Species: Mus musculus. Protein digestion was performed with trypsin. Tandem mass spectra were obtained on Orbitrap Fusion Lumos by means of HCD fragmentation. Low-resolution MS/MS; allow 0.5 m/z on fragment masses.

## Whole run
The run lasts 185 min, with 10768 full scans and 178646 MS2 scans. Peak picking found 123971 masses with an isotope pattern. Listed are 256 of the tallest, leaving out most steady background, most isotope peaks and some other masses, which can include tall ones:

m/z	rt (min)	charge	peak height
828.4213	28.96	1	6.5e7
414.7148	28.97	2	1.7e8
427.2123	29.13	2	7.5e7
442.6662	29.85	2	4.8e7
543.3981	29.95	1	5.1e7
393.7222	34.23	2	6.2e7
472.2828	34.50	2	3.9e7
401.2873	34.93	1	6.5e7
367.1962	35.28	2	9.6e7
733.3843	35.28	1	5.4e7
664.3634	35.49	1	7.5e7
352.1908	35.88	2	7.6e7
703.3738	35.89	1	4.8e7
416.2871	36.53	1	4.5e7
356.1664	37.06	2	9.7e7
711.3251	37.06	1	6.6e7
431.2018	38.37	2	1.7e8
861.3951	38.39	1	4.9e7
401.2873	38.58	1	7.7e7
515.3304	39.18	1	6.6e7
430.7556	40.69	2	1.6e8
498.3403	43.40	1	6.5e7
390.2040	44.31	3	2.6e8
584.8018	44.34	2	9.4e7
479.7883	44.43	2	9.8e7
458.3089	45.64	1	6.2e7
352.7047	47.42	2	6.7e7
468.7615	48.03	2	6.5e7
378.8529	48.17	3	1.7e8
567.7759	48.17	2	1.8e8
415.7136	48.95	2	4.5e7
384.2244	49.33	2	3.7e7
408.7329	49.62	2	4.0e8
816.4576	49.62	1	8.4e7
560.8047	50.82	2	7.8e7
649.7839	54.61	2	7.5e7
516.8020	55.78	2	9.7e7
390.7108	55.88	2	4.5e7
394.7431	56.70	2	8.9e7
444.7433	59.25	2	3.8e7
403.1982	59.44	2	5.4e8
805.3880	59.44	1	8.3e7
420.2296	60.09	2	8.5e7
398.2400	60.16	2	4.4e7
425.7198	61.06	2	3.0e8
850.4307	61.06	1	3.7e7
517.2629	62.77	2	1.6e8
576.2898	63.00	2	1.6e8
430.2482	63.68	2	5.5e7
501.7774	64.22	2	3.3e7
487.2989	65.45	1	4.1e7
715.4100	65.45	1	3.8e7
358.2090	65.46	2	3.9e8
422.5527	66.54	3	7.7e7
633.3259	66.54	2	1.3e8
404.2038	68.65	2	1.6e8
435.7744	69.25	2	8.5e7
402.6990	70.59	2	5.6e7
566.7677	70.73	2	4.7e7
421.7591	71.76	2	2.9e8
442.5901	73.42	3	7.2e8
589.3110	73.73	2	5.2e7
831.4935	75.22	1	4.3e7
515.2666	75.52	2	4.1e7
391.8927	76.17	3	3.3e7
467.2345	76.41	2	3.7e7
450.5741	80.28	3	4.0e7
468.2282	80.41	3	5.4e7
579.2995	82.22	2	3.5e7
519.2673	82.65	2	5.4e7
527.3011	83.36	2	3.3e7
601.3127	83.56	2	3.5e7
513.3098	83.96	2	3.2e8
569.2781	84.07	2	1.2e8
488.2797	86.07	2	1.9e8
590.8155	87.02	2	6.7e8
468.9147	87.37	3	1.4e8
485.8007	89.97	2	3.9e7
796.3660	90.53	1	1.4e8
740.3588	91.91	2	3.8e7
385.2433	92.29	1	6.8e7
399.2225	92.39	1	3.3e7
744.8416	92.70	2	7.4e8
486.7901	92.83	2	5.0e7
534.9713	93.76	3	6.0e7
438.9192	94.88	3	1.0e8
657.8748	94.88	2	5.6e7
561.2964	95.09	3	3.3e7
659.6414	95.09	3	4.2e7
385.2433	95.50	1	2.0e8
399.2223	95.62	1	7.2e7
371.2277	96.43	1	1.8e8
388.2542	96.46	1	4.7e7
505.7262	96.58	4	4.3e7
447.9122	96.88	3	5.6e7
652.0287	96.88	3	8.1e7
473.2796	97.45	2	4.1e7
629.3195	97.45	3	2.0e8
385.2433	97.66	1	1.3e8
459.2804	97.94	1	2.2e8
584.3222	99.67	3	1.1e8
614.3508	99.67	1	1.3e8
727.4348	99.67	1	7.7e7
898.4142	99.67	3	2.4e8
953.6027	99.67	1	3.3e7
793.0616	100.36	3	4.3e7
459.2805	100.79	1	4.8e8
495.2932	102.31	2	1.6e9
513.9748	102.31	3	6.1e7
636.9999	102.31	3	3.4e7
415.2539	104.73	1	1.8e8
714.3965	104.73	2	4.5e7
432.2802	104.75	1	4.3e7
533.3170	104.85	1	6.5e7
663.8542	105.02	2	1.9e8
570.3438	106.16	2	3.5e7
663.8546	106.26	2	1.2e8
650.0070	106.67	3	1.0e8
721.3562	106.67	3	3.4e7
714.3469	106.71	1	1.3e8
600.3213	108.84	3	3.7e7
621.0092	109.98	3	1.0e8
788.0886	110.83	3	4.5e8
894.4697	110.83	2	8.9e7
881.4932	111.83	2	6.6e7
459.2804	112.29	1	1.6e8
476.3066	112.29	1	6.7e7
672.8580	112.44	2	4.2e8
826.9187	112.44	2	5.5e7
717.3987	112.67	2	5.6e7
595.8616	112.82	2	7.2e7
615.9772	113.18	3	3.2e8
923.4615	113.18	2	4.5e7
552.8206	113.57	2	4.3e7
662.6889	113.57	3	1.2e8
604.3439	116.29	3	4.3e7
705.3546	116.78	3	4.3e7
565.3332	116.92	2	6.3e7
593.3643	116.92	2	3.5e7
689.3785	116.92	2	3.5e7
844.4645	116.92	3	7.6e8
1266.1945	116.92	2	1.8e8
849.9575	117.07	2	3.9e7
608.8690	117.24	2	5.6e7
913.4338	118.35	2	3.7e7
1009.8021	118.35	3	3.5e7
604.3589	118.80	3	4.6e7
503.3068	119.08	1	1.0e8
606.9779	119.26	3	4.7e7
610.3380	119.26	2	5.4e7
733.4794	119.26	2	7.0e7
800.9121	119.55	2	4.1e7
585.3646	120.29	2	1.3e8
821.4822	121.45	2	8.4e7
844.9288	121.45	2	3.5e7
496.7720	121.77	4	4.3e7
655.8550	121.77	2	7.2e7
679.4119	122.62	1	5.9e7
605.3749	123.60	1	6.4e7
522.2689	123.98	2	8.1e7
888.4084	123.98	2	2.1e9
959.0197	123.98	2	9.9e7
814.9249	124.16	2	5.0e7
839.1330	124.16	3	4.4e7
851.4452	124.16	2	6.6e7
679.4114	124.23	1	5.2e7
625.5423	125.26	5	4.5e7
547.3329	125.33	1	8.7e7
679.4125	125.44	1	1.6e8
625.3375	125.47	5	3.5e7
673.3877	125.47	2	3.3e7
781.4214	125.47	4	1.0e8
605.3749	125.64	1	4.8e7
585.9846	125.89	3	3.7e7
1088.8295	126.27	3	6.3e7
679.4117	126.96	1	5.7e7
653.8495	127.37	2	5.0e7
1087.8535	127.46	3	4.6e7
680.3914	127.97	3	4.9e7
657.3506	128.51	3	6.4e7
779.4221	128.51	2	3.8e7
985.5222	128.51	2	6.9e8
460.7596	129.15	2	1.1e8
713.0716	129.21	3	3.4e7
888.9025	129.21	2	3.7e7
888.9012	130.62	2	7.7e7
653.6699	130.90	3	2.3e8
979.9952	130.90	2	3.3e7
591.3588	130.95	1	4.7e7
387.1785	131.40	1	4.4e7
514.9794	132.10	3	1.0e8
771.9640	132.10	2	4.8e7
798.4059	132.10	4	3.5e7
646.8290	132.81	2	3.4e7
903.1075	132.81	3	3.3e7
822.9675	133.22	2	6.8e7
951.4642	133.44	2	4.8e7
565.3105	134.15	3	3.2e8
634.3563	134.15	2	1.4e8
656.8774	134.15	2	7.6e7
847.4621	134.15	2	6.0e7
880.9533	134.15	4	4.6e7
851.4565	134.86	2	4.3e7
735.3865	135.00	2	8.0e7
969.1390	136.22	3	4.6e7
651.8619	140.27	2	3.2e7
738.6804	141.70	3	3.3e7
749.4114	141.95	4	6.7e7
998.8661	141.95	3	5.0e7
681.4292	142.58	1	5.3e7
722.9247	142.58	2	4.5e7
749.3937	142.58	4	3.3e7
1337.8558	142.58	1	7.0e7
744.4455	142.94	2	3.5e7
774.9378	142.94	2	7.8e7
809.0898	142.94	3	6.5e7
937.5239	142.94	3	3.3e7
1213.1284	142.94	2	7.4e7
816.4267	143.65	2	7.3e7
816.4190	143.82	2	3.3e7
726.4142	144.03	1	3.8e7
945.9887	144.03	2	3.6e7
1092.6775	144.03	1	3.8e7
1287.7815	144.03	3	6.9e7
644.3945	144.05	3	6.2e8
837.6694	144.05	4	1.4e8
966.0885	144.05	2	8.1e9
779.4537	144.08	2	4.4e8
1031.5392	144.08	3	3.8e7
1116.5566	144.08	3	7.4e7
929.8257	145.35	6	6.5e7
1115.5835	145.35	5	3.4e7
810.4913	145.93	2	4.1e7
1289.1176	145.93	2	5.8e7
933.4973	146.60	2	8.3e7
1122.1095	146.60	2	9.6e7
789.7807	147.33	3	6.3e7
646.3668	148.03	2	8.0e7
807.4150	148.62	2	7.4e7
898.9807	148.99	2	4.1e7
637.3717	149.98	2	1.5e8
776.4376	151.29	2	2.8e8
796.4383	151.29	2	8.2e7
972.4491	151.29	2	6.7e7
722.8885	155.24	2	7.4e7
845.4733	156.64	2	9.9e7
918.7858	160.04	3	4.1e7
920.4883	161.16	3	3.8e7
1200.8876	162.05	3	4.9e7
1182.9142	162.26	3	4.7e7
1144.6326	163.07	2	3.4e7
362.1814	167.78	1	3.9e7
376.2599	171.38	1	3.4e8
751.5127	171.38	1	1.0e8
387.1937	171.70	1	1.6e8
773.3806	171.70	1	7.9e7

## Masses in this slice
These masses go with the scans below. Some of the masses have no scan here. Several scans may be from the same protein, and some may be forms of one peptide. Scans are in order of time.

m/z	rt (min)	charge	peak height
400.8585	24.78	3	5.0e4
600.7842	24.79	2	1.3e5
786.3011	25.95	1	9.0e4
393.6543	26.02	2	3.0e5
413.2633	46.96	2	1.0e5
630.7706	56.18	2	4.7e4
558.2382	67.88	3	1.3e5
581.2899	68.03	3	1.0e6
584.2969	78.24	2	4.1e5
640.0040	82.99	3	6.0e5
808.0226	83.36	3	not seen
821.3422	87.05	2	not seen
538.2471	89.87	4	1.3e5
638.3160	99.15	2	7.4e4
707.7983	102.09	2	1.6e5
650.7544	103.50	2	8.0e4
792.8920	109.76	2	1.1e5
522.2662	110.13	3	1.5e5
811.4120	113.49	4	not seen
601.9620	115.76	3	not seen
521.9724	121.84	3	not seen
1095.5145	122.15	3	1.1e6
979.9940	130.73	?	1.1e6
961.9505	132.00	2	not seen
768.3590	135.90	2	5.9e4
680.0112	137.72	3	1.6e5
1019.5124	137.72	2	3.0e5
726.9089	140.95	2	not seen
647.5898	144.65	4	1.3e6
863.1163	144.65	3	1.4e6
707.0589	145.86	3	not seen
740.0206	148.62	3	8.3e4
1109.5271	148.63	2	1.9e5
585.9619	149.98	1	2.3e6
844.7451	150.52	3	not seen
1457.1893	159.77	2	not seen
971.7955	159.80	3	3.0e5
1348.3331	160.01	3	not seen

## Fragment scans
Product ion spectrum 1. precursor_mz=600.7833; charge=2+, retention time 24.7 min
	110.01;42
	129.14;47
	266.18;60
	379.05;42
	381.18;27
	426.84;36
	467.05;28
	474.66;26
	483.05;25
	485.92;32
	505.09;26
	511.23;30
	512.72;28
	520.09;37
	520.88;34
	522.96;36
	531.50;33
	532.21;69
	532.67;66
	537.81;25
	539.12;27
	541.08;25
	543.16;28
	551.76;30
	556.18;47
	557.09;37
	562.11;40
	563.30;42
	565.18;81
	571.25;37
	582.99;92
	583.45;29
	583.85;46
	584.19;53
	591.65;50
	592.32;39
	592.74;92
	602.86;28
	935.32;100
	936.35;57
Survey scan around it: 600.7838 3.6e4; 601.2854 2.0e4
Marked peaks: 266.18 is b2; 532.21 is y9++; 562.11 is y5; 591.65 is parent-H2O++; 935.32 is y8; 936.35 is y8 13C
Possible sequences:
- HKEEDKGSDR | good
Protein: Bcl-2-associated transcription factor 1 (Bclaf1, Q8K019)

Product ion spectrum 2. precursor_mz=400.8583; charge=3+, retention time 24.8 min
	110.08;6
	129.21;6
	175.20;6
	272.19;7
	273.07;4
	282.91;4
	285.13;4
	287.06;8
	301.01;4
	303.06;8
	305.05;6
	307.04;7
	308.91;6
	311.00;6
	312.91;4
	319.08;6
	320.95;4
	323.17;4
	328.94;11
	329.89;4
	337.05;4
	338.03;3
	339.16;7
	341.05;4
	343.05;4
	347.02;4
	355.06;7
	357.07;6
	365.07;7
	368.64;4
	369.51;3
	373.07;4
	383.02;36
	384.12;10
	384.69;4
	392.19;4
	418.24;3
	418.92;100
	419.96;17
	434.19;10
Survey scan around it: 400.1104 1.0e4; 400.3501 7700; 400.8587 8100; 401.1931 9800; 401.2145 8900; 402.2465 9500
Marked peaks: 175.20 is y1; 434.19 is y4
Possible sequences:
- HKEEDKGSDR | good
Protein: Bcl-2-associated transcription factor 1 (Bclaf1, Q8K019)

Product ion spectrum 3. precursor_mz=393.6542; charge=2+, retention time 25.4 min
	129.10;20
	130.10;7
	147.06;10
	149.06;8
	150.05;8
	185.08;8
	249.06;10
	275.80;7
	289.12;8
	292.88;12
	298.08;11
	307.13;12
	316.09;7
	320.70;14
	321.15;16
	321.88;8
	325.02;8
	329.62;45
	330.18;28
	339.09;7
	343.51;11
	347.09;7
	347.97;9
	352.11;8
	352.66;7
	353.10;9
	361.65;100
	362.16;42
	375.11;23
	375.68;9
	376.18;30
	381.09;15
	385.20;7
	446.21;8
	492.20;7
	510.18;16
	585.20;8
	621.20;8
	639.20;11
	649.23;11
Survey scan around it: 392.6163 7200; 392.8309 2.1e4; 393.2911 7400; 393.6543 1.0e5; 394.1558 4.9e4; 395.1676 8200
Marked peaks: 249.06 is a2; 492.20 is y5-H2O; 510.18 is y5; 621.20 is y6-H2O; 639.20 is y6
Possible sequences:
- M(+15.99)ESM(+15.99)VSA | good
Protein: Isoform 3 of Alpha-ketoglutarate-dependent dioxygenase FTO (Fto, Q8BGW1-3)

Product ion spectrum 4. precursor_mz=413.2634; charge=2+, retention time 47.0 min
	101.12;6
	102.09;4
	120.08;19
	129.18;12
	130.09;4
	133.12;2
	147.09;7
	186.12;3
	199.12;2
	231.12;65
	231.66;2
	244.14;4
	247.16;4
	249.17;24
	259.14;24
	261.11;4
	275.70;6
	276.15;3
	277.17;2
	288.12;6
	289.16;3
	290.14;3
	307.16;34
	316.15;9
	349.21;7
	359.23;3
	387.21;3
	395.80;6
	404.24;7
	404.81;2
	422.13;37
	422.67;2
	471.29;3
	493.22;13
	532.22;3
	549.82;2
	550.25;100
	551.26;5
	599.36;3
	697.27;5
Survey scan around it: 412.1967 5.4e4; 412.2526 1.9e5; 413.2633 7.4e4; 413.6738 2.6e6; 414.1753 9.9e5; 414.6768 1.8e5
Marked peaks: 101.12 is a1; 129.18 is y1-H2O; 147.09 is y1; 307.16 is b3-H2O; 349.21 is y6++; 387.21 is y3-NH3; 422.13 is b4; 697.27 is y6
Possible sequences:
- KPVPEKK | good
Protein: Proliferation marker protein Ki-67 (Mki67, E9PVX6) (or a close relative)

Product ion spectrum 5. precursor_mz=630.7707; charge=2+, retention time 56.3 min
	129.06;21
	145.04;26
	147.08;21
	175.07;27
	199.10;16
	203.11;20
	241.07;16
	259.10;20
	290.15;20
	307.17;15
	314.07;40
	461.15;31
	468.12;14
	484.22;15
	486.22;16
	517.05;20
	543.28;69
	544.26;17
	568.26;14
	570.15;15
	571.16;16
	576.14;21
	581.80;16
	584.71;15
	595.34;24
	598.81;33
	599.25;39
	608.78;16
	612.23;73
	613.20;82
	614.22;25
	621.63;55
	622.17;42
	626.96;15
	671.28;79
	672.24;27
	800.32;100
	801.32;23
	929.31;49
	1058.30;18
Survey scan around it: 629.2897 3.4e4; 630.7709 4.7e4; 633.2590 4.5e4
Marked peaks: 175.07 is y1 or a2; 203.11 is b2; 290.15 is y2; 314.07 is b3-H2O; 461.15 is b4; 468.12 is y4-H2O; 486.22 is y4; 543.28 is y5; 544.26 is y5 13C; 621.63 is parent-H2O++; 671.28 is y7; 672.24 is y7 13C; 800.32 is y8; 801.32 is y8 13C; 929.31 is y9; 1058.30 is y10 or a11
Possible sequences:
- DSEEEGAGPVDR | firm
Protein: E3 ubiquitin-protein ligase Praja-1 (Pja1, O55176)

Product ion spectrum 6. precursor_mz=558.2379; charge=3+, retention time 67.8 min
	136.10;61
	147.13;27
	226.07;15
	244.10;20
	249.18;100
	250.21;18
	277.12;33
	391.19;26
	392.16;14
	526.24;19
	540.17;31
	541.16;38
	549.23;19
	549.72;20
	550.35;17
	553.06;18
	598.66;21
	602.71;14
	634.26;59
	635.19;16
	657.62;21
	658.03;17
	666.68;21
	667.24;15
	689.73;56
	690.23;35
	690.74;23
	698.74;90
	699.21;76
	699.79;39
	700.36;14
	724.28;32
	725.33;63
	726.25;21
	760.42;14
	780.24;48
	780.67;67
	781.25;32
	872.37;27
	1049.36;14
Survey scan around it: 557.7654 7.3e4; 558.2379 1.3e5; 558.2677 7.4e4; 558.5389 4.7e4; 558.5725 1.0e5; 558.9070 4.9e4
Marked peaks: 136.10 is imm(Y); 147.13 is y1; 249.18 is a2; 277.12 is b2; 598.66 is y9++; 634.26 is y10++; 698.74 is y11++; 760.42 is y6; 780.67 is y12++; 872.37 is y7-NH3; 1049.36 is y8
Possible sequences:
- LYEAM(+15.99)C(+57.02)EFHEAEK | firm
Protein: RNA polymerase-associated protein CTR9 homolog (Ctr9, Q62018)

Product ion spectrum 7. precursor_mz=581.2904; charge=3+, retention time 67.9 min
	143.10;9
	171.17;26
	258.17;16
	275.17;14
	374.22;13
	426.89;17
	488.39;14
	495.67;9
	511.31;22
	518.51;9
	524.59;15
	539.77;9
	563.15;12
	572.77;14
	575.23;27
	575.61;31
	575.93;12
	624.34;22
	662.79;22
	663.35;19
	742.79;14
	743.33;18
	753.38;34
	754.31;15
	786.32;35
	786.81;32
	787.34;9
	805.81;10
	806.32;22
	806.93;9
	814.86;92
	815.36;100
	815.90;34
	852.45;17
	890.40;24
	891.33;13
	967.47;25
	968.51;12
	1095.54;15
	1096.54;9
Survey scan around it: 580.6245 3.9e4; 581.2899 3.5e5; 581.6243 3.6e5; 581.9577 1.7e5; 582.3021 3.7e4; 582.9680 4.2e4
Marked peaks: 143.10 is a2; 171.17 is b2; 258.17 is b3; 275.17 is y2; 374.22 is y3; 426.89 is y7++; 495.67 is b9++ or y12+++; 511.31 is y4; 524.59 is y13+++; 575.61 is parent-H2O+++; 624.34 is y5; 662.79 is y11++; 743.33 is y12++; 753.38 is y6; 754.31 is y6 13C; 786.32 is y13++; 805.81 is y14-H2O++; 815.36 is y14++; 852.45 is y7; 890.40 is b8; 891.33 is b8 13C; 967.47 is y8; 968.51 is y8 13C; 1095.54 is y9; 1096.54 is y9 13C
Possible sequences:
- IGSC(+57.02)TQQDVELHVQK | firm
Protein: Aspartate--tRNA ligase, cytoplasmic (Dars1, Q922B2)

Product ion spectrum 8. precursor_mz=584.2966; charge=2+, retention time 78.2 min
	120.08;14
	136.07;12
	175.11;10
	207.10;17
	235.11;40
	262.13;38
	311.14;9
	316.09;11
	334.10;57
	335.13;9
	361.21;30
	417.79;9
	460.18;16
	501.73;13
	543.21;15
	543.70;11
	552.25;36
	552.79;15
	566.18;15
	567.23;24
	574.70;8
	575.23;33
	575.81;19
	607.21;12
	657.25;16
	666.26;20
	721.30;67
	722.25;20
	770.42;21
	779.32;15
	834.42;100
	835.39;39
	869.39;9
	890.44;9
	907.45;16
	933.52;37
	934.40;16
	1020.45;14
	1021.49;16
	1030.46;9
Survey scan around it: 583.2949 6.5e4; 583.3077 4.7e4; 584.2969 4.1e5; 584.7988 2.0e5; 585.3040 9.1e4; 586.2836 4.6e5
Marked peaks: 120.08 is a1; 175.11 is y1; 207.10 is a2; 235.11 is b2; 262.13 is y2; 316.09 is b3-H2O; 334.10 is b3; 361.21 is y3; 417.79 is y7++; 460.18 is y4; 543.21 is b5-H2O; 575.23 is parent-H2O++; 607.21 is y5; 721.30 is y6; 722.25 is y6 13C; 779.32 is a7; 834.42 is y7; 835.39 is y7 13C; 933.52 is y8; 934.40 is y8 13C; 1020.45 is y9
Possible sequences:
- M(+15.99)SVLNM(+15.99)VVSR | firm
Protein: Pre-rRNA-processing protein TSR1 homolog (Tsr1, Q5SWD9)

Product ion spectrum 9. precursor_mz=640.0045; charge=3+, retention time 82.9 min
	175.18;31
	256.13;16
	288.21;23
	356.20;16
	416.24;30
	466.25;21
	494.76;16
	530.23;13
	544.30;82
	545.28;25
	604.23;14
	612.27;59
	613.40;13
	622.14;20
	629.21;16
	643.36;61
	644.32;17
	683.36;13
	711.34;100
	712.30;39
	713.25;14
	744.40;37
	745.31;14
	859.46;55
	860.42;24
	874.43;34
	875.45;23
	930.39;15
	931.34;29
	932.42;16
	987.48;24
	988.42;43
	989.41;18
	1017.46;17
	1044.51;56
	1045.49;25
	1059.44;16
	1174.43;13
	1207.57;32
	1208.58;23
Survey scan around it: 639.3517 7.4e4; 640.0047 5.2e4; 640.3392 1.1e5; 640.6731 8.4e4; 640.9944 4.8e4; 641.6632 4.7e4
Marked peaks: 175.18 is y1; 256.13 is b2; 288.21 is y2; 356.20 is b6++; 416.24 is y3; 466.25 is b8++ or y8++; 494.76 is b9++ or y9++; 530.23 is b10++; 544.30 is y4; 545.28 is y4 13C; 604.23 is y11++; 612.27 is b5; 613.40 is b5 13C; 629.21 is b12-H2O++; 643.36 is y5; 644.32 is y5 13C; 683.36 is a6; 711.34 is b6; 712.30 is b6 13C; 744.40 is y6; 745.31 is y6 13C; 859.46 is y7; 860.42 is y7 13C; 874.43 is b7; 875.45 is b7 13C; 930.39 is y8; 931.34 is b8; 932.42 is b8 13C; 987.48 is y9; 988.42 is b9; 989.41 is b9 13C; 1044.51 is y10; 1045.49 is y10 13C; 1059.44 is b10; 1174.43 is b11; 1207.57 is y11; 1208.58 is y11 13C
Possible sequences:
- VRPC(+57.02)VVYGGADTVQQIR | firm
Protein: ATP-dependent RNA helicase DDX3Y (Ddx3y, Q62095)

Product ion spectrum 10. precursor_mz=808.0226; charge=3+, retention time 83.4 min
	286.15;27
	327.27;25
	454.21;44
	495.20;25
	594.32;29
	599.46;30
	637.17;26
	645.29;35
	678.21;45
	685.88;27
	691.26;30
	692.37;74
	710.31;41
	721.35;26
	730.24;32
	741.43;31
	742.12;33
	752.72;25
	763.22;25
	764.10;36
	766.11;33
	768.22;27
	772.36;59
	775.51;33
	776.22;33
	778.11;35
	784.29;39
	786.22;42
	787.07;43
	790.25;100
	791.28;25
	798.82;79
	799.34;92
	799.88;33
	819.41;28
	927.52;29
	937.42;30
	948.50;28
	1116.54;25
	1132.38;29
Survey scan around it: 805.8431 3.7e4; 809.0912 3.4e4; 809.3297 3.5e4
Marked peaks: 327.27 is b4; 495.20 is b6; 691.26 is b8; 775.51 is b15-H2O++; 784.29 is y6; 819.41 is b9; 948.50 is b10; 1116.54 is y9
Possible sequences:
- APGTPAPVQEENDC(+57.02)TAYM(+15.99)ETPK | good
Protein: Proliferation marker protein Ki-67 (Mki67, E9PVX6)

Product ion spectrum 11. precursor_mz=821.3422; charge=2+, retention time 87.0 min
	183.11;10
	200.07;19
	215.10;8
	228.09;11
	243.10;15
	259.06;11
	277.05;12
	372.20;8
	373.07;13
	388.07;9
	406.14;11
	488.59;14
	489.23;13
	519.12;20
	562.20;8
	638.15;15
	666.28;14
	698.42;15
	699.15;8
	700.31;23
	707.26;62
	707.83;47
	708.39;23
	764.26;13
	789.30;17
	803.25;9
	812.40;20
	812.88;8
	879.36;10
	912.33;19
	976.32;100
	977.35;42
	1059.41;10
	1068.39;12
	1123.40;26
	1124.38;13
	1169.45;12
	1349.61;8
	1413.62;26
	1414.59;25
Marked peaks: 215.10 is a2; 243.10 is b2; 372.20 is b3; 373.07 is y3; 488.59 is y8++; 519.12 is b4; 562.20 is y9++; 638.15 is a5; 666.28 is b5; 700.31 is y11++; 764.26 is y6; 812.40 is parent-H2O++; 879.36 is y7; 976.32 is y8; 977.35 is y8 13C; 1123.40 is y9; 1124.38 is y9 13C
Possible sequences:
- LEEM(+15.99)FPDEM(+15.99)DTPR | firm
Protein: Pre-rRNA-processing protein TSR1 homolog (Tsr1, Q5SWD9)

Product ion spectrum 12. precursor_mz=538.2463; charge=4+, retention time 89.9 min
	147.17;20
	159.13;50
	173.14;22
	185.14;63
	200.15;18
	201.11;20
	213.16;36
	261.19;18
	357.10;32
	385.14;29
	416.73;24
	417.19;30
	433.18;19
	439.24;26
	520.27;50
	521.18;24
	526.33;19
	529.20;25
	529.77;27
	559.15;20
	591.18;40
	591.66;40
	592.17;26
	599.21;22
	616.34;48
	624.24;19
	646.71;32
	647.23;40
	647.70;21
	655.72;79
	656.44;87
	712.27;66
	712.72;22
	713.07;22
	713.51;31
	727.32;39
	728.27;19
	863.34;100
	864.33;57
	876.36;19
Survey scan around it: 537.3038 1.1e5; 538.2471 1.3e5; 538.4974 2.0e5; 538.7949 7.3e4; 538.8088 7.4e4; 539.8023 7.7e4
Marked peaks: 147.17 is y1; 159.13 is imm(W); 357.10 is b3; 529.20 is b9++; 591.66 is y9++; 655.72 is y10++; 712.27 is y11++; 727.32 is b6; 728.27 is b6 13C; 876.36 is y6
Possible sequences:
- QEVPSWLESM(+15.99)AYEHHYK | good
Protein: ATP-dependent RNA helicase DDX3Y (Ddx3y, Q62095)

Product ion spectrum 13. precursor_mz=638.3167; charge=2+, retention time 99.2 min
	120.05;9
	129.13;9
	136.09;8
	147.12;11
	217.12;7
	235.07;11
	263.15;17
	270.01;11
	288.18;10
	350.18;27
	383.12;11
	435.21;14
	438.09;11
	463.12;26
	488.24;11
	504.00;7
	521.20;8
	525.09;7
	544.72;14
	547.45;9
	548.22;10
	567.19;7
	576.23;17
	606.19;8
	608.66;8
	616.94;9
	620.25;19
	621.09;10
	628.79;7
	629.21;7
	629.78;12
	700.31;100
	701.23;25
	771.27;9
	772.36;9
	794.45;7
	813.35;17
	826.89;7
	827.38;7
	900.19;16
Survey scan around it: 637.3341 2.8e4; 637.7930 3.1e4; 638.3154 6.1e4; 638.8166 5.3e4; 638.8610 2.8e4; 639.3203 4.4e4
Marked peaks: 120.05 is a1; 217.12 is b2-H2O; 235.07 is b2; 288.18 is y2; 350.18 is b3; 435.21 is a4; 463.12 is b4; 488.24 is y4; 521.20 is y9++; 548.22 is a5; 576.23 is b5; 629.21 is parent-H2O++; 700.31 is y6; 701.23 is y6 13C; 813.35 is y7
Possible sequences:
- M(+15.99)SDLIPDEALR | firm
Protein: E3 SUMO-protein ligase NSE2 (Nsmce2, Q91VT1)

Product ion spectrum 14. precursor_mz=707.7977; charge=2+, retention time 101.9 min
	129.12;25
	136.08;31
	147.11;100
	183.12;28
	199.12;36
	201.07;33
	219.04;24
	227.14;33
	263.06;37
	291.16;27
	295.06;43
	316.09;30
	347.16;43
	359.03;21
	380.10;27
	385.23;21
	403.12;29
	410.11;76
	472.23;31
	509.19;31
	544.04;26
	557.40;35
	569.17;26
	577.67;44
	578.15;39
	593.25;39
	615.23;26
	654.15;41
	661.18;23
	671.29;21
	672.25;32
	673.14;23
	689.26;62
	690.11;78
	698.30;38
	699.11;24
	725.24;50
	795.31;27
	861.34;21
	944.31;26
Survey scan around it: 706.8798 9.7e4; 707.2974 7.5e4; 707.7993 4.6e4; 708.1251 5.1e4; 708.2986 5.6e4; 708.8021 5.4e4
Marked peaks: 295.06 is y2; 316.09 is b3; 385.23 is b4-H2O; 403.12 is b4; 410.11 is y3; 472.23 is b5-H2O; 509.19 is y4; 672.25 is b7-H2O; 725.24 is y6
Possible sequences:
- SDISSTVSEVDM(+15.99)E | firm
Protein: Pre-rRNA-processing protein TSR1 homolog (Tsr1, Q5SWD9)

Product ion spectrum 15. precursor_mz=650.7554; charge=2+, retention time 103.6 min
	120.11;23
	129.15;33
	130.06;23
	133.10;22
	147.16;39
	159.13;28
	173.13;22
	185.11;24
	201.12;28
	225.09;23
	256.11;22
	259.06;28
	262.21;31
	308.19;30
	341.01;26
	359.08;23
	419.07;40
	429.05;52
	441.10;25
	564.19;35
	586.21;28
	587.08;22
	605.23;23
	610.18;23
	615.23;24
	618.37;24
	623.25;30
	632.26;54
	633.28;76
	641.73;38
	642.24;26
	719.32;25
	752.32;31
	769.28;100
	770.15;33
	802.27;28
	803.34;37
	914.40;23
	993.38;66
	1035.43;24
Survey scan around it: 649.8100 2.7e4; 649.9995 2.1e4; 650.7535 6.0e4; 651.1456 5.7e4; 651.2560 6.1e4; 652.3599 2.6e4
Marked peaks: 120.11 is imm(F); 129.15 is y1-H2O; 147.16 is y1; 259.06 is b2; 419.07 is b3; 586.21 is y9-H2O++; 641.73 is parent-H2O++; 769.28 is y6; 770.15 is y6 13C
Possible sequences:
- (-17.03)-QM(+15.99)C(+57.02)IC(+57.02)ADFEK | good
Protein: Aspartate--tRNA ligase, cytoplasmic (Dars1, Q922B2)

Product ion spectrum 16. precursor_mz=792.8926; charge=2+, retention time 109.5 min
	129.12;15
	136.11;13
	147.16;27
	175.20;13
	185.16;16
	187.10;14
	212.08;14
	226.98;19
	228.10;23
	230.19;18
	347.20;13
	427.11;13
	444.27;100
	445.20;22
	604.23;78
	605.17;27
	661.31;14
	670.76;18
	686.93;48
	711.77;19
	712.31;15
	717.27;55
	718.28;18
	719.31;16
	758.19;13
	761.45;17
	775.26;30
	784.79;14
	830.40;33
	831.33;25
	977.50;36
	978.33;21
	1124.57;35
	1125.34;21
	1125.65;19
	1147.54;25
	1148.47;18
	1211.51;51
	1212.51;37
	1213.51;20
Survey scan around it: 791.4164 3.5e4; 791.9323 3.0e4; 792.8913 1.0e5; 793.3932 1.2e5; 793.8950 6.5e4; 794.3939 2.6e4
Marked peaks: 129.12 is y1-H2O; 147.16 is y1; 228.10 is b3-H2O; 347.20 is y3; 427.11 is y4-NH3; 444.27 is y4; 445.20 is y4 13C; 604.23 is y5; 605.17 is y5 13C; 661.31 is y11-H2O++; 670.76 is y11++; 711.77 is y12-H2O++; 717.27 is y6; 718.28 is y6 13C; 784.79 is parent-NH3++; 830.40 is y7; 977.50 is y8; 978.33 is y8 13C; 1124.57 is y9; 1211.51 is y10; 1212.51 is y10 13C
Possible sequences:
- GSTQSFM(+15.99)LLC(+57.02)PSLK | firm
Protein: Pre-rRNA-processing protein TSR1 homolog (Tsr1, Q5SWD9)

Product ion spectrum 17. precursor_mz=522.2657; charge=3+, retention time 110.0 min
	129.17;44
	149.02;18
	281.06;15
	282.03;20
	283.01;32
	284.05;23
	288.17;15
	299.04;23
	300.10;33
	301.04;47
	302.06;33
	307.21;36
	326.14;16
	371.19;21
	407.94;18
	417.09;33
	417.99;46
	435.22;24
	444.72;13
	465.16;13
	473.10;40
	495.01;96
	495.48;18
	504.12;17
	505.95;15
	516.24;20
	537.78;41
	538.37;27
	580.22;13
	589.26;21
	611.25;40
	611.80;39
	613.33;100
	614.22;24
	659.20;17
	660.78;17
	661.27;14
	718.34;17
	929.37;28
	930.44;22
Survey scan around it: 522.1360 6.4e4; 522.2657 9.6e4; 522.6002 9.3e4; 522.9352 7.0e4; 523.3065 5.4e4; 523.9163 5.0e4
Marked peaks: 288.17 is y2; 307.21 is y5++; 326.14 is b3-H2O; 371.19 is y6++; 407.94 is y9+++; 417.09 is y3; 444.72 is y7++; 473.10 is b4-H2O; 516.24 is y4; 537.78 is y8++; 611.25 is y9++; 613.33 is y5; 614.22 is y5 13C; 659.20 is b5-H2O; 660.78 is y10++; 718.34 is y11++
Possible sequences:
- EDVM(+15.99)WFKPVELR | firm
Protein: Pre-rRNA-processing protein TSR1 homolog (Tsr1, Q5SWD9)

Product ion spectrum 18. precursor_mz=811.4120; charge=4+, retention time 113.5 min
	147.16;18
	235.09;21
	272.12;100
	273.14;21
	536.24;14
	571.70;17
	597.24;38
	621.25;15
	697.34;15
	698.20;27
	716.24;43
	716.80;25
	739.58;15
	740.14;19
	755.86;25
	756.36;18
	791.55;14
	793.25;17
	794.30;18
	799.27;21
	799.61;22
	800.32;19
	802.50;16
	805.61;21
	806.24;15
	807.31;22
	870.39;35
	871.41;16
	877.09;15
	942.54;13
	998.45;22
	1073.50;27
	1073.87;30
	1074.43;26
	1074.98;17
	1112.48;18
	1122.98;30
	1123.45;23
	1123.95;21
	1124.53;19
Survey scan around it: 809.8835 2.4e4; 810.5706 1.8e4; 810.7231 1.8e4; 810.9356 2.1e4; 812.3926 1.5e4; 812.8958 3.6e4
Marked peaks: 235.09 is b2; 272.12 is y2; 536.24 is b10++; 571.70 is b11++; 597.24 is y5; 621.25 is b12++; 698.20 is y6; 716.24 is b19+++; 755.86 is b14++; 799.27 is y7; 870.39 is y8; 942.54 is b17++; 998.45 is y9; 1073.87 is b19++; 1122.98 is b20++
Possible sequences:
- PHSPVHSEAEAVLRPLYM(+15.99)DVQATTPLDPR | good
Protein: Cysteine desulfurase (Nfs1, Q9Z1J3)

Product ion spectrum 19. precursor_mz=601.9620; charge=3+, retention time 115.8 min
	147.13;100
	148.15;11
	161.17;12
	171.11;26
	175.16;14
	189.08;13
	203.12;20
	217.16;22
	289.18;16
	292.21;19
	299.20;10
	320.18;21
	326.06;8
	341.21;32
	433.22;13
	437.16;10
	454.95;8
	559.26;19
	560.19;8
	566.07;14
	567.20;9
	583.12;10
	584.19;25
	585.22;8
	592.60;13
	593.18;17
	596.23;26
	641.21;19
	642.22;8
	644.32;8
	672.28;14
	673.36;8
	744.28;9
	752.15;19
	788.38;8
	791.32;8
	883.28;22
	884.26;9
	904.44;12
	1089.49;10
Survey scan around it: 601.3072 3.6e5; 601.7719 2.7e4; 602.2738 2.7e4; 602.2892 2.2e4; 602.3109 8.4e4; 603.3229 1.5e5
Marked peaks: 147.13 is y1; 292.21 is b2; 299.20 is y3-H2O; 341.21 is y10-H2O+++; 566.07 is b10++; 584.19 is y11++ or y5-H2O; 596.23 is parent-H2O+++; 641.21 is y12++; 744.28 is y7 or b13++
Possible sequences:
- C(+57.02)MMTLQGHTAAVWAVK | good
Protein: Phospholipase A-2-activating protein (Plaa, P27612)

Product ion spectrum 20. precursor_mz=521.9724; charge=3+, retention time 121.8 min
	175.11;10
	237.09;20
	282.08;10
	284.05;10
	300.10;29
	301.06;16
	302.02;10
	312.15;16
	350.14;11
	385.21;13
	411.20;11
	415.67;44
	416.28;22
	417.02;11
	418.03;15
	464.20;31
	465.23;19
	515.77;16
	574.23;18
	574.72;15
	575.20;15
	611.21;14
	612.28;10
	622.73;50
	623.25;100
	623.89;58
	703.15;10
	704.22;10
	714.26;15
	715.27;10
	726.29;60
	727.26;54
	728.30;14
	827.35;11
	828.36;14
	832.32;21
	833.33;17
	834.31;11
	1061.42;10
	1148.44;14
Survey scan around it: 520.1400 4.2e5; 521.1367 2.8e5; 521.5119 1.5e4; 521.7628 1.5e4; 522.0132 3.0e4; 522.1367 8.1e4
Marked peaks: 175.11 is y1; 417.02 is y3; 464.20 is b13+++; 574.23 is b11++; 623.25 is y5-H2O; 827.35 is y7
Possible sequences:
- RLALVALGEHSELR | tentative
Protein: Voltage-dependent T-type calcium channel subunit alpha (Cacna1g, Q5SUF7), if the peptide is right

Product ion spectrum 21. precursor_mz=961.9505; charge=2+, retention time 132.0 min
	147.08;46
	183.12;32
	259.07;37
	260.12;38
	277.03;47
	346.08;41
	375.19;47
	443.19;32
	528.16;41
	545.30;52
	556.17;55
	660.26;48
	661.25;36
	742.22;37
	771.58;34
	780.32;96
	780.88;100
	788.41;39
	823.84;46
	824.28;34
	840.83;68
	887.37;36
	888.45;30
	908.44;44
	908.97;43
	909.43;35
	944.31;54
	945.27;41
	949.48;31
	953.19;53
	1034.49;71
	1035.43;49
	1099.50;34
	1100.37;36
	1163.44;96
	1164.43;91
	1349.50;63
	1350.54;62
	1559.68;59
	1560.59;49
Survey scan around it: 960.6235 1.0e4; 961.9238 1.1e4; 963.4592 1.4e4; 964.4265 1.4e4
Marked peaks: 147.08 is y1; 259.07 is b2-H2O; 260.12 is y2; 277.03 is b2; 346.08 is b3-H2O; 375.19 is y3; 443.19 is b4-H2O; 545.30 is y5; 556.17 is b5-H2O; 660.26 is y6; 742.22 is b6-H2O; 780.88 is y13++; 788.41 is y7; 823.84 is y14++; 887.37 is y8; 953.19 is parent-H2O++; 1034.49 is y9; 1035.43 is y9 13C; 1163.44 is y10; 1349.50 is y11; 1350.54 is y11 13C; 1559.68 is y13; 1560.59 is y13 13C
Possible sequences:
- EM(+15.99)SPLWEM(+15.99)VQDGIDLK | firm
Protein: Cysteine desulfurase (Nfs1, Q9Z1J3)

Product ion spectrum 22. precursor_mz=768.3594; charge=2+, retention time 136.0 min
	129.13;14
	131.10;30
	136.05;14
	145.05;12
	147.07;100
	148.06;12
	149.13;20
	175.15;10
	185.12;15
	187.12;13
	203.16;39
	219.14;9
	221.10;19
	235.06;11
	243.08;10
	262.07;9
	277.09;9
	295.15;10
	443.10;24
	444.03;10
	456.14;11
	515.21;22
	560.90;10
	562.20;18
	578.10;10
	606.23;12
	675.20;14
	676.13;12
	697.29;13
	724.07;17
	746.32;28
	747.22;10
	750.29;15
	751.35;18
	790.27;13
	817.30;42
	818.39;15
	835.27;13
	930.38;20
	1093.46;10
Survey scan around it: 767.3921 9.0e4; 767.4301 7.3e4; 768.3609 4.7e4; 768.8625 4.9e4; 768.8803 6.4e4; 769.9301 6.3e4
Marked peaks: 136.05 is imm(Y); 175.15 is y1; 443.10 is b4; 562.20 is y4; 578.10 is a5; 606.23 is b5; 675.20 is y5; 746.32 is y6; 747.22 is y6 13C; 790.27 is b7; 817.30 is y7; 818.39 is y7 13C; 930.38 is y8; 1093.46 is y9
Possible sequences:
- (-17.03)-QGNC(+57.02)YLAAINC(+57.02)LR | firm
Protein: Nuclear pore complex protein Nup160 (Nup160, Q9Z0W3)

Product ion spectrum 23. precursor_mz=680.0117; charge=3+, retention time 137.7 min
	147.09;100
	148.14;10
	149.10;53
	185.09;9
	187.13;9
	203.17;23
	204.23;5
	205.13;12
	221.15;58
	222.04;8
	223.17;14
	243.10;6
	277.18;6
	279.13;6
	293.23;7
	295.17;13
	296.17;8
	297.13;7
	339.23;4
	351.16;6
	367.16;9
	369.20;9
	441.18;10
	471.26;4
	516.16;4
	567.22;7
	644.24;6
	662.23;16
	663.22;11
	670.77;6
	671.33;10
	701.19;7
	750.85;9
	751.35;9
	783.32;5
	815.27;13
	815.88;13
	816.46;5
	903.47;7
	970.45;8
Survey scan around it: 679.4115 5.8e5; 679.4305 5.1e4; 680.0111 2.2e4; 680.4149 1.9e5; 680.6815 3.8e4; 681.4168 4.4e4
Marked peaks: 147.09 is y1; 205.13 is b4++; 221.15 is y3++; 277.18 is y2-NH3; 279.13 is b3-NH3; 296.17 is b3; 351.16 is y5++; 441.18 is y3; 644.24 is y10++; 701.19 is y5; 750.85 is y12++; 815.27 is y13++
Possible sequences:
- (-17.03)-QLALETIDINKDPYFM(+15.99)K | firm
Protein: Splicing factor 3A subunit 2 (Sf3a2, Q62203)

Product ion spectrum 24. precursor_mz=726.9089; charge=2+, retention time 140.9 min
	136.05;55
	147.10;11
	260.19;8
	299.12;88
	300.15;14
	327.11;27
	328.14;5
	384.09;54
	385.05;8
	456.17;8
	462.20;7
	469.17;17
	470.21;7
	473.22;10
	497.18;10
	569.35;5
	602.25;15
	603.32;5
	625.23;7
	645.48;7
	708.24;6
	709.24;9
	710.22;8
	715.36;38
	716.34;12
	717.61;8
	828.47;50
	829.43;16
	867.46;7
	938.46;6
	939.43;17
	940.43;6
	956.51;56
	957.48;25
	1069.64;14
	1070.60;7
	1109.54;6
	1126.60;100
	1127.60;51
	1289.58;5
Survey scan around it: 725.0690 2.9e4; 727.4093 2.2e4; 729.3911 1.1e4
Marked peaks: 147.10 is y1; 260.19 is y2; 299.12 is a2; 327.11 is b2; 384.09 is b3; 385.05 is b3 13C; 456.17 is y4-NH3; 469.17 is a4; 473.22 is y4; 497.18 is b4; 602.25 is y5; 603.32 is y5 13C; 625.23 is b5; 645.48 is y11++; 715.36 is y6; 716.34 is y6 13C; 717.61 is parent-H2O++; 828.47 is y7; 829.43 is y7 13C; 938.46 is y8-H2O; 939.43 is y8-NH3; 940.43 is y8-NH3 13C; 956.51 is y8; 957.48 is y8 13C; 1069.64 is y9; 1070.60 is y9 13C; 1109.54 is y10-NH3; 1126.60 is y10; 1127.60 is y10 13C; 1289.58 is b11-NH3
Possible sequences:
- YYGLQILENVIK | firm
Protein: Exportin-1 (Xpo1, Q6P5F9)

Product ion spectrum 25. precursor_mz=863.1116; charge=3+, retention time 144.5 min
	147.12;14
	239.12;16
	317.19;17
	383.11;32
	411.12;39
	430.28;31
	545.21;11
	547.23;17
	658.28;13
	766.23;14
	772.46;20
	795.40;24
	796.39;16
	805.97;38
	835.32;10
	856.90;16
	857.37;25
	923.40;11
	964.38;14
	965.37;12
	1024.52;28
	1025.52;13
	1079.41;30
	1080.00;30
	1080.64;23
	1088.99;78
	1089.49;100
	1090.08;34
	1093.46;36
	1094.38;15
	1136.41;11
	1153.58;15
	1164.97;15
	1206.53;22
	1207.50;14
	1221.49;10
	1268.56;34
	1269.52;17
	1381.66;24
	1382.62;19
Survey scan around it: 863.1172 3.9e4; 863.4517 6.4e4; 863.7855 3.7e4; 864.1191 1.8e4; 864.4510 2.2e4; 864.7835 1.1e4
Marked peaks: 147.12 is y1; 317.19 is y3; 383.11 is a4; 411.12 is b4; 430.28 is y4; 545.21 is y5; 547.23 is b10++; 658.28 is y6; 795.40 is y7; 796.39 is y7 13C; 805.97 is y21+++; 835.32 is b8; 857.37 is parent-H2O+++; 923.40 is y8; 964.38 is b9; 1024.52 is y9; 1025.52 is y9 13C; 1079.41 is b19++; 1089.49 is y19++; 1093.46 is b10; 1094.38 is b10 13C; 1136.41 is b20++ or y10-NH3; 1153.58 is y10; 1164.97 is b21++; 1206.53 is b11; 1207.50 is b11 13C; 1221.49 is b22++; 1268.56 is y11; 1269.52 is y11 13C; 1381.66 is y12; 1382.62 is y12 13C
Possible sequences:
- GDTHPLTLEEILDETQHLDIGLK | firm
Protein: General transcription factor IIE subunit 2 (Gtf2e2, Q9D902)

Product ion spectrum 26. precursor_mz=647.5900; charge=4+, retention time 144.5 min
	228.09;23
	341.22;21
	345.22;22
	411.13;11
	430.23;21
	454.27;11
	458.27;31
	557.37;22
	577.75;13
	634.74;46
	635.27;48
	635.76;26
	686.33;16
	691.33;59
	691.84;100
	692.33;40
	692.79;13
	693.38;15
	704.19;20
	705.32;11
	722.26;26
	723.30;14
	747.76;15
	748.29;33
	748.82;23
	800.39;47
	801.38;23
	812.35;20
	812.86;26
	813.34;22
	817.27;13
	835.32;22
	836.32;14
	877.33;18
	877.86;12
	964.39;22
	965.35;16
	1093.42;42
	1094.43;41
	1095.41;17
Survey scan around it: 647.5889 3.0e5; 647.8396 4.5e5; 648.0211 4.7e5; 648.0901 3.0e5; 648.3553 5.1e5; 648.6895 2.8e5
The same neutral mass as scan 25, at another charge and at about the same time. Recurring here: scan 25's b4, b8, b9, b10 and y4.
Marked peaks: 411.13 is b4; 430.23 is y4; 635.27 is y11++; 691.84 is y12++; 704.19 is b7-H2O; 705.32 is b7-H2O 13C; 722.26 is b7; 723.30 is b7 13C; 748.29 is y13++; 812.86 is y14++; 817.27 is b8-H2O; 835.32 is b8; 836.32 is b8 13C; 877.33 is y15++; 964.39 is b9; 1093.42 is b10
Possible sequences:
- GDTHPLTLEEILDETQHLDIGLK | good
Protein: General transcription factor IIE subunit 2 (Gtf2e2, Q9D902)

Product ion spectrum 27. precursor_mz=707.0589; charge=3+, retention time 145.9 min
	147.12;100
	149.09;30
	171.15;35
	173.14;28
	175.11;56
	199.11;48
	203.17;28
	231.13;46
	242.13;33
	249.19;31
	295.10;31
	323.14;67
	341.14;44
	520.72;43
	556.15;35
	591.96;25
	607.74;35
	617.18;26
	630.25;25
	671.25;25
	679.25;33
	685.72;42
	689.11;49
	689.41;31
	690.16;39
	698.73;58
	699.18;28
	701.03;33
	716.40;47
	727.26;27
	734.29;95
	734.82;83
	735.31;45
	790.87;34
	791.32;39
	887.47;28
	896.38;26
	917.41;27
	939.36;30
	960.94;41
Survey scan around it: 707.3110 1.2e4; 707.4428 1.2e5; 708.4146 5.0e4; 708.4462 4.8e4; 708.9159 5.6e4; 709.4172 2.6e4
Marked peaks: 171.15 is a2; 175.11 is y1; 199.11 is b2; 556.15 is y9++; 685.72 is y11++; 701.03 is parent-H2O+++; 734.29 is y12++; 791.32 is y13++; 960.94 is y16++
Possible sequences:
- VVLQVLPC(+57.02)VC(+57.02)QALHDLVR | good
Protein: F-box/WD repeat-containing protein 9 (Fbxw9, F8VPX2)

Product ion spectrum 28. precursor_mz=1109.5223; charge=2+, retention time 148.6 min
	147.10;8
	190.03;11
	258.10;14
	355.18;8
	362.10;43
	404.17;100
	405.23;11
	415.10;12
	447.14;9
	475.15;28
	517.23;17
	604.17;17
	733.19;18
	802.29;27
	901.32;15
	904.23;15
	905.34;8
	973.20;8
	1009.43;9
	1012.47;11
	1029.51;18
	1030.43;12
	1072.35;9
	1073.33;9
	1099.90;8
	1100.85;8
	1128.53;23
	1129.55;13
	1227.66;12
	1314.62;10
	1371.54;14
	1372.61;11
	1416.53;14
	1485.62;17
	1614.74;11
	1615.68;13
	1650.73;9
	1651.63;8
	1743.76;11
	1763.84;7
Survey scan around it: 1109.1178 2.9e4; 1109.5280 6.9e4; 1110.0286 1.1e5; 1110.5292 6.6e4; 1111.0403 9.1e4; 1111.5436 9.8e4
Marked peaks: 147.10 is y1; 190.03 is b1; 362.10 is b3; 404.17 is y3; 405.23 is y3 13C; 447.14 is a4; 475.15 is b4; 517.23 is y4; 604.17 is b5; 733.19 is b6; 802.29 is y7; 901.32 is y8; 904.23 is b8; 905.34 is b8 13C; 973.20 is b9-H2O; 1012.47 is y9-NH3; 1029.51 is y9; 1030.43 is y9 13C; 1072.35 is b10-H2O; 1128.53 is y10; 1129.55 is y10 13C; 1227.66 is y11; 1314.62 is y12; 1371.54 is y13; 1372.61 is y13 13C; 1416.53 is b13; 1485.62 is y14; 1614.74 is y15; 1615.68 is y15 13C; 1743.76 is y16
Possible sequences:
- (+42.01)-M(+15.99)DGLEENGSVVQVGDLLPC(+57.02)K | firm
Protein: Zinc finger C2HC domain-containing protein 1A (Zc2hc1a, Q8BJH1)

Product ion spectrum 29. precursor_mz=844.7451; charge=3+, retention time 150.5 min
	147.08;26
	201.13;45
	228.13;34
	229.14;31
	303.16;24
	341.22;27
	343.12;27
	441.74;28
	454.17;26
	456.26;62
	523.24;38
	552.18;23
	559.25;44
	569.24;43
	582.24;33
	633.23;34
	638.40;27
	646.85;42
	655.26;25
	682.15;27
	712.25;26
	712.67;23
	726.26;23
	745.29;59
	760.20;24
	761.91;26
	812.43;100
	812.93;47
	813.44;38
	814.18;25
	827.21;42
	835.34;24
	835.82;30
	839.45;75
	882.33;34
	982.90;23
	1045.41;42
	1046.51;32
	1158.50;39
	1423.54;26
Marked peaks: 201.13 is a2; 303.16 is y2; 441.74 is y8++; 456.26 is b4; 523.24 is y9++; 552.18 is b5-NH3; 559.25 is y5; 569.24 is b5; 655.26 is y11++; 712.25 is y12++; 745.29 is y7; 761.91 is y13++; 882.33 is y8; 982.90 is y17++; 1045.41 is y9; 1046.51 is y9 13C; 1158.50 is y10; 1423.54 is y12
Possible sequences:
- LDINLLDNVVNC(+47.98)LYHGEGAQQR | good
Protein: Exportin-1 (Xpo1, Q6P5F9)

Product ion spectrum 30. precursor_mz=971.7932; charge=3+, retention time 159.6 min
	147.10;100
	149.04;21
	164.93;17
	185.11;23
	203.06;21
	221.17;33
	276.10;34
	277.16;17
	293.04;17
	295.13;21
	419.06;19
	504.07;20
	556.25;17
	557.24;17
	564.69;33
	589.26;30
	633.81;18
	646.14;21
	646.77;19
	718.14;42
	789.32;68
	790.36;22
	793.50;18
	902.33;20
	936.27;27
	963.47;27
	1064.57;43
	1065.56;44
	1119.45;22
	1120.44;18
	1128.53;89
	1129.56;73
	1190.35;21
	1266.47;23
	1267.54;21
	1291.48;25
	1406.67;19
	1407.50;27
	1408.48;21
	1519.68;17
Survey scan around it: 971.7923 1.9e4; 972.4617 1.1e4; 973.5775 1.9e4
Marked peaks: 295.13 is y5++; 419.06 is y3; 564.69 is y10++; 589.26 is y5; 633.81 is b11++; 646.77 is y11++; 718.14 is y6; 789.32 is y7; 790.36 is y7 13C; 902.33 is y8; 1119.45 is b10; 1120.44 is b10 13C; 1128.53 is y10; 1129.56 is y10 13C; 1266.47 is b11; 1267.54 is b11 13C; 1291.48 is y11; 1406.67 is y12; 1519.68 is y13
Possible sequences:
- DTEM(+15.99)GQQSLLFQIDYPEIAEGIM(+15.99)PR | good
Protein: Splicing factor 3A subunit 2 (Sf3a2, Q62203)

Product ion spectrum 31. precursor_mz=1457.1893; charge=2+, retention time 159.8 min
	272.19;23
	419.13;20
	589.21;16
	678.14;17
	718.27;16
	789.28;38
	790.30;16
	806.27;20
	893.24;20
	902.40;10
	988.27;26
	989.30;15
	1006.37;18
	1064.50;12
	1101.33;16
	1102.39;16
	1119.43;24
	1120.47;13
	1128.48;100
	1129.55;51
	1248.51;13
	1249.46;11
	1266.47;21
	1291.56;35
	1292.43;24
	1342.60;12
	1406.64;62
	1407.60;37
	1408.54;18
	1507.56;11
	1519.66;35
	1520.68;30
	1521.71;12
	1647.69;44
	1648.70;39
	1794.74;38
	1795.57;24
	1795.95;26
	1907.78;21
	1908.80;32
The same neutral mass as scan 30, at another charge and at about the same time. Shared peaks include that scan's y5, y6, y7, y8, y10, y11, y12 and y13.
Marked peaks: 272.19 is y2; 419.13 is y3; 589.21 is y5; 678.14 is b6; 718.27 is y6; 789.28 is y7; 790.30 is y7 13C; 806.27 is b7; 893.24 is b8; 902.40 is y8; 988.27 is b9-H2O; 1006.37 is b9; 1101.33 is b10-H2O; 1102.39 is b10-NH3; 1119.43 is b10; 1120.47 is b10 13C; 1128.48 is y10; 1129.55 is y10 13C; 1248.51 is b11-H2O; 1266.47 is b11; 1291.56 is y11; 1292.43 is y11 13C; 1406.64 is y12; 1407.60 is y12 13C; 1507.56 is b13; 1519.66 is y13; 1520.68 is y13 13C; 1647.69 is y14; 1648.70 is y14 13C; 1794.74 is y15; 1795.57 is y15 13C; 1907.78 is y16
Possible sequences:
- DTEM(+15.99)GQQSLLFQIDYPEIAEGIM(+15.99)PR | firm
Protein: Splicing factor 3A subunit 2 (Sf3a2, Q62203)

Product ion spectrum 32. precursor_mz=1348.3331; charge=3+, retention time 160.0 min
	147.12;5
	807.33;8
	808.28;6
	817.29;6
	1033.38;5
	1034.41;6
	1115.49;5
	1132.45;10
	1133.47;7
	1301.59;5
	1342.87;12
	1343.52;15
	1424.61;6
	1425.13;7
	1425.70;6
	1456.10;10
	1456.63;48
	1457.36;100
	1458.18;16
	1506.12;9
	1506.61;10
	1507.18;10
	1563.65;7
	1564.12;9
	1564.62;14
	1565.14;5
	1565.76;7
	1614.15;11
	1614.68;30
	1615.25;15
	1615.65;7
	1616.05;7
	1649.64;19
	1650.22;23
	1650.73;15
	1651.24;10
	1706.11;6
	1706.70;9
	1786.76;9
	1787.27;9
Marked peaks: 147.12 is y1; 807.33 is y8; 817.29 is b7; 1033.38 is b9; 1132.45 is b10; 1133.47 is b10 13C; 1456.63 is y27++; 1506.12 is y28++; 1563.65 is y29++; 1564.62 is y15; 1614.15 is y30++; 1649.64 is y31++; 1706.11 is y32++; 1786.76 is b16
Possible sequences:
- WASQC(+57.02)LATDVPVDTLESNLQHLSVLELTDSGALM(+15.99)ANK | good
Protein: Nuclear pore complex protein Nup160 (Nup160, Q9Z0W3)

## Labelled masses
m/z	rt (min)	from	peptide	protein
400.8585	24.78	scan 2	HKEEDKGSDR	Bclaf1
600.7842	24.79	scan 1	HKEEDKGSDR	Bclaf1
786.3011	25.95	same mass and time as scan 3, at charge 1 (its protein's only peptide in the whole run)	M(+15.99)ESM(+15.99)VSA	Fto (rests on one peptide)
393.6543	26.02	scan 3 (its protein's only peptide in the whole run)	M(+15.99)ESM(+15.99)VSA	Fto (rests on one peptide)
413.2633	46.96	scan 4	KPVPEKK	Mki67 (or a close relative)
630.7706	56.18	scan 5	DSEEEGAGPVDR	Pja1
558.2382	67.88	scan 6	LYEAM(+15.99)C(+57.02)EFHEAEK	Ctr9
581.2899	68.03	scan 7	IGSC(+57.02)TQQDVELHVQK	Dars1
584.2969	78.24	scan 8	M(+15.99)SVLNM(+15.99)VVSR	Tsr1
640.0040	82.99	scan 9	VRPC(+57.02)VVYGGADTVQQIR	Ddx3y
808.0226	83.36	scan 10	APGTPAPVQEENDC(+57.02)TAYM(+15.99)ETPK	Mki67
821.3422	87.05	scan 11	LEEM(+15.99)FPDEM(+15.99)DTPR	Tsr1
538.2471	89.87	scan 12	QEVPSWLESM(+15.99)AYEHHYK	Ddx3y
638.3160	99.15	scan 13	M(+15.99)SDLIPDEALR	Nsmce2
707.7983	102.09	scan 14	SDISSTVSEVDM(+15.99)E	Tsr1
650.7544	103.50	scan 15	(-17.03)-QM(+15.99)C(+57.02)IC(+57.02)ADFEK	Dars1
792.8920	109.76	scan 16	GSTQSFM(+15.99)LLC(+57.02)PSLK	Tsr1
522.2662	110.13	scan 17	EDVM(+15.99)WFKPVELR	Tsr1
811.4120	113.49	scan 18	PHSPVHSEAEAVLRPLYM(+15.99)DVQATTPLDPR	Nfs1
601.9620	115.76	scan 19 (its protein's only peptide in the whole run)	C(+57.02)MMTLQGHTAAVWAVK	Plaa (rests on one peptide)
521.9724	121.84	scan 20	RLALVALGEHSELR (uncertain)	Cacna1g, if the peptide is right
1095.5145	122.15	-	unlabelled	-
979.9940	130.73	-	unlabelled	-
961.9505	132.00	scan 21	EM(+15.99)SPLWEM(+15.99)VQDGIDLK	Nfs1
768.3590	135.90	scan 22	(-17.03)-QGNC(+57.02)YLAAINC(+57.02)LR	Nup160
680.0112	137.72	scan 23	(-17.03)-QLALETIDINKDPYFM(+15.99)K	Sf3a2
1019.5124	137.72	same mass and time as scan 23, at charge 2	(-17.03)-QLALETIDINKDPYFM(+15.99)K	Sf3a2
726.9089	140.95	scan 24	YYGLQILENVIK	Xpo1
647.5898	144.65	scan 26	GDTHPLTLEEILDETQHLDIGLK	Gtf2e2
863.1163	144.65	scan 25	GDTHPLTLEEILDETQHLDIGLK	Gtf2e2
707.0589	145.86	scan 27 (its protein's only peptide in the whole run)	VVLQVLPC(+57.02)VC(+57.02)QALHDLVR	Fbxw9 (rests on one peptide)
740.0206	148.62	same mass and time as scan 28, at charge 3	(+42.01)-M(+15.99)DGLEENGSVVQVGDLLPC(+57.02)K	Zc2hc1a
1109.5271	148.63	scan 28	(+42.01)-M(+15.99)DGLEENGSVVQVGDLLPC(+57.02)K	Zc2hc1a
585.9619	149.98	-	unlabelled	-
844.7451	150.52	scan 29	LDINLLDNVVNC(+47.98)LYHGEGAQQR	Xpo1
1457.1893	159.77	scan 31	DTEM(+15.99)GQQSLLFQIDYPEIAEGIM(+15.99)PR	Sf3a2
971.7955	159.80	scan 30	DTEM(+15.99)GQQSLLFQIDYPEIAEGIM(+15.99)PR	Sf3a2
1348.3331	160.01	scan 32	WASQC(+57.02)LATDVPVDTLESNLQHLSVLELTDSGALM(+15.99)ANK	Nup160

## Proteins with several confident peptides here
- Scans 4 and 10: 2 peptides of Proliferation marker protein Ki-67 (Mki67, E9PVX6). These scans cover residues 1397-1418 and 2964-2970 of its 3177 residues. 1 of the peptides could also come from a close relative.
- Scans 7 and 15: 2 peptides of Aspartate--tRNA ligase, cytoplasmic (Dars1, Q922B2). These scans cover residues 127-141 and 255-264 of its 501 residues.
- Scans 8, 11, 14, 16 and 17: 5 peptides of Pre-rRNA-processing protein TSR1 homolog (Tsr1, Q5SWD9). These scans cover residues 117-130, 479-491, 590-599, 720-731 and 791-803 of its 803 residues.
- Scans 9 and 12: 2 peptides of ATP-dependent RNA helicase DDX3Y (Ddx3y, Q62095). These scans cover residues 294-310 and 564-580 of its 658 residues.
- Scans 18 and 21: 2 peptides of Cysteine desulfurase (Nfs1, Q9Z1J3). These scans cover residues 46-74 and 437-452 of its 459 residues.
- Scans 22 and 32: 2 peptides of Nuclear pore complex protein Nup160 (Nup160, Q9Z0W3). These scans cover residues 744-780 and 1087-1099 of its 1402 residues.
- Scans 23, 30 and 31: 2 peptides of Splicing factor 3A subunit 2 (Sf3a2, Q62203). These scans cover residues 32-48 and 124-148 of its 475 residues.
- Scans 24 and 29: 2 peptides of Exportin-1 (Xpo1, Q6P5F9). These scans cover residues 23-44 and 77-88 of its 1071 residues.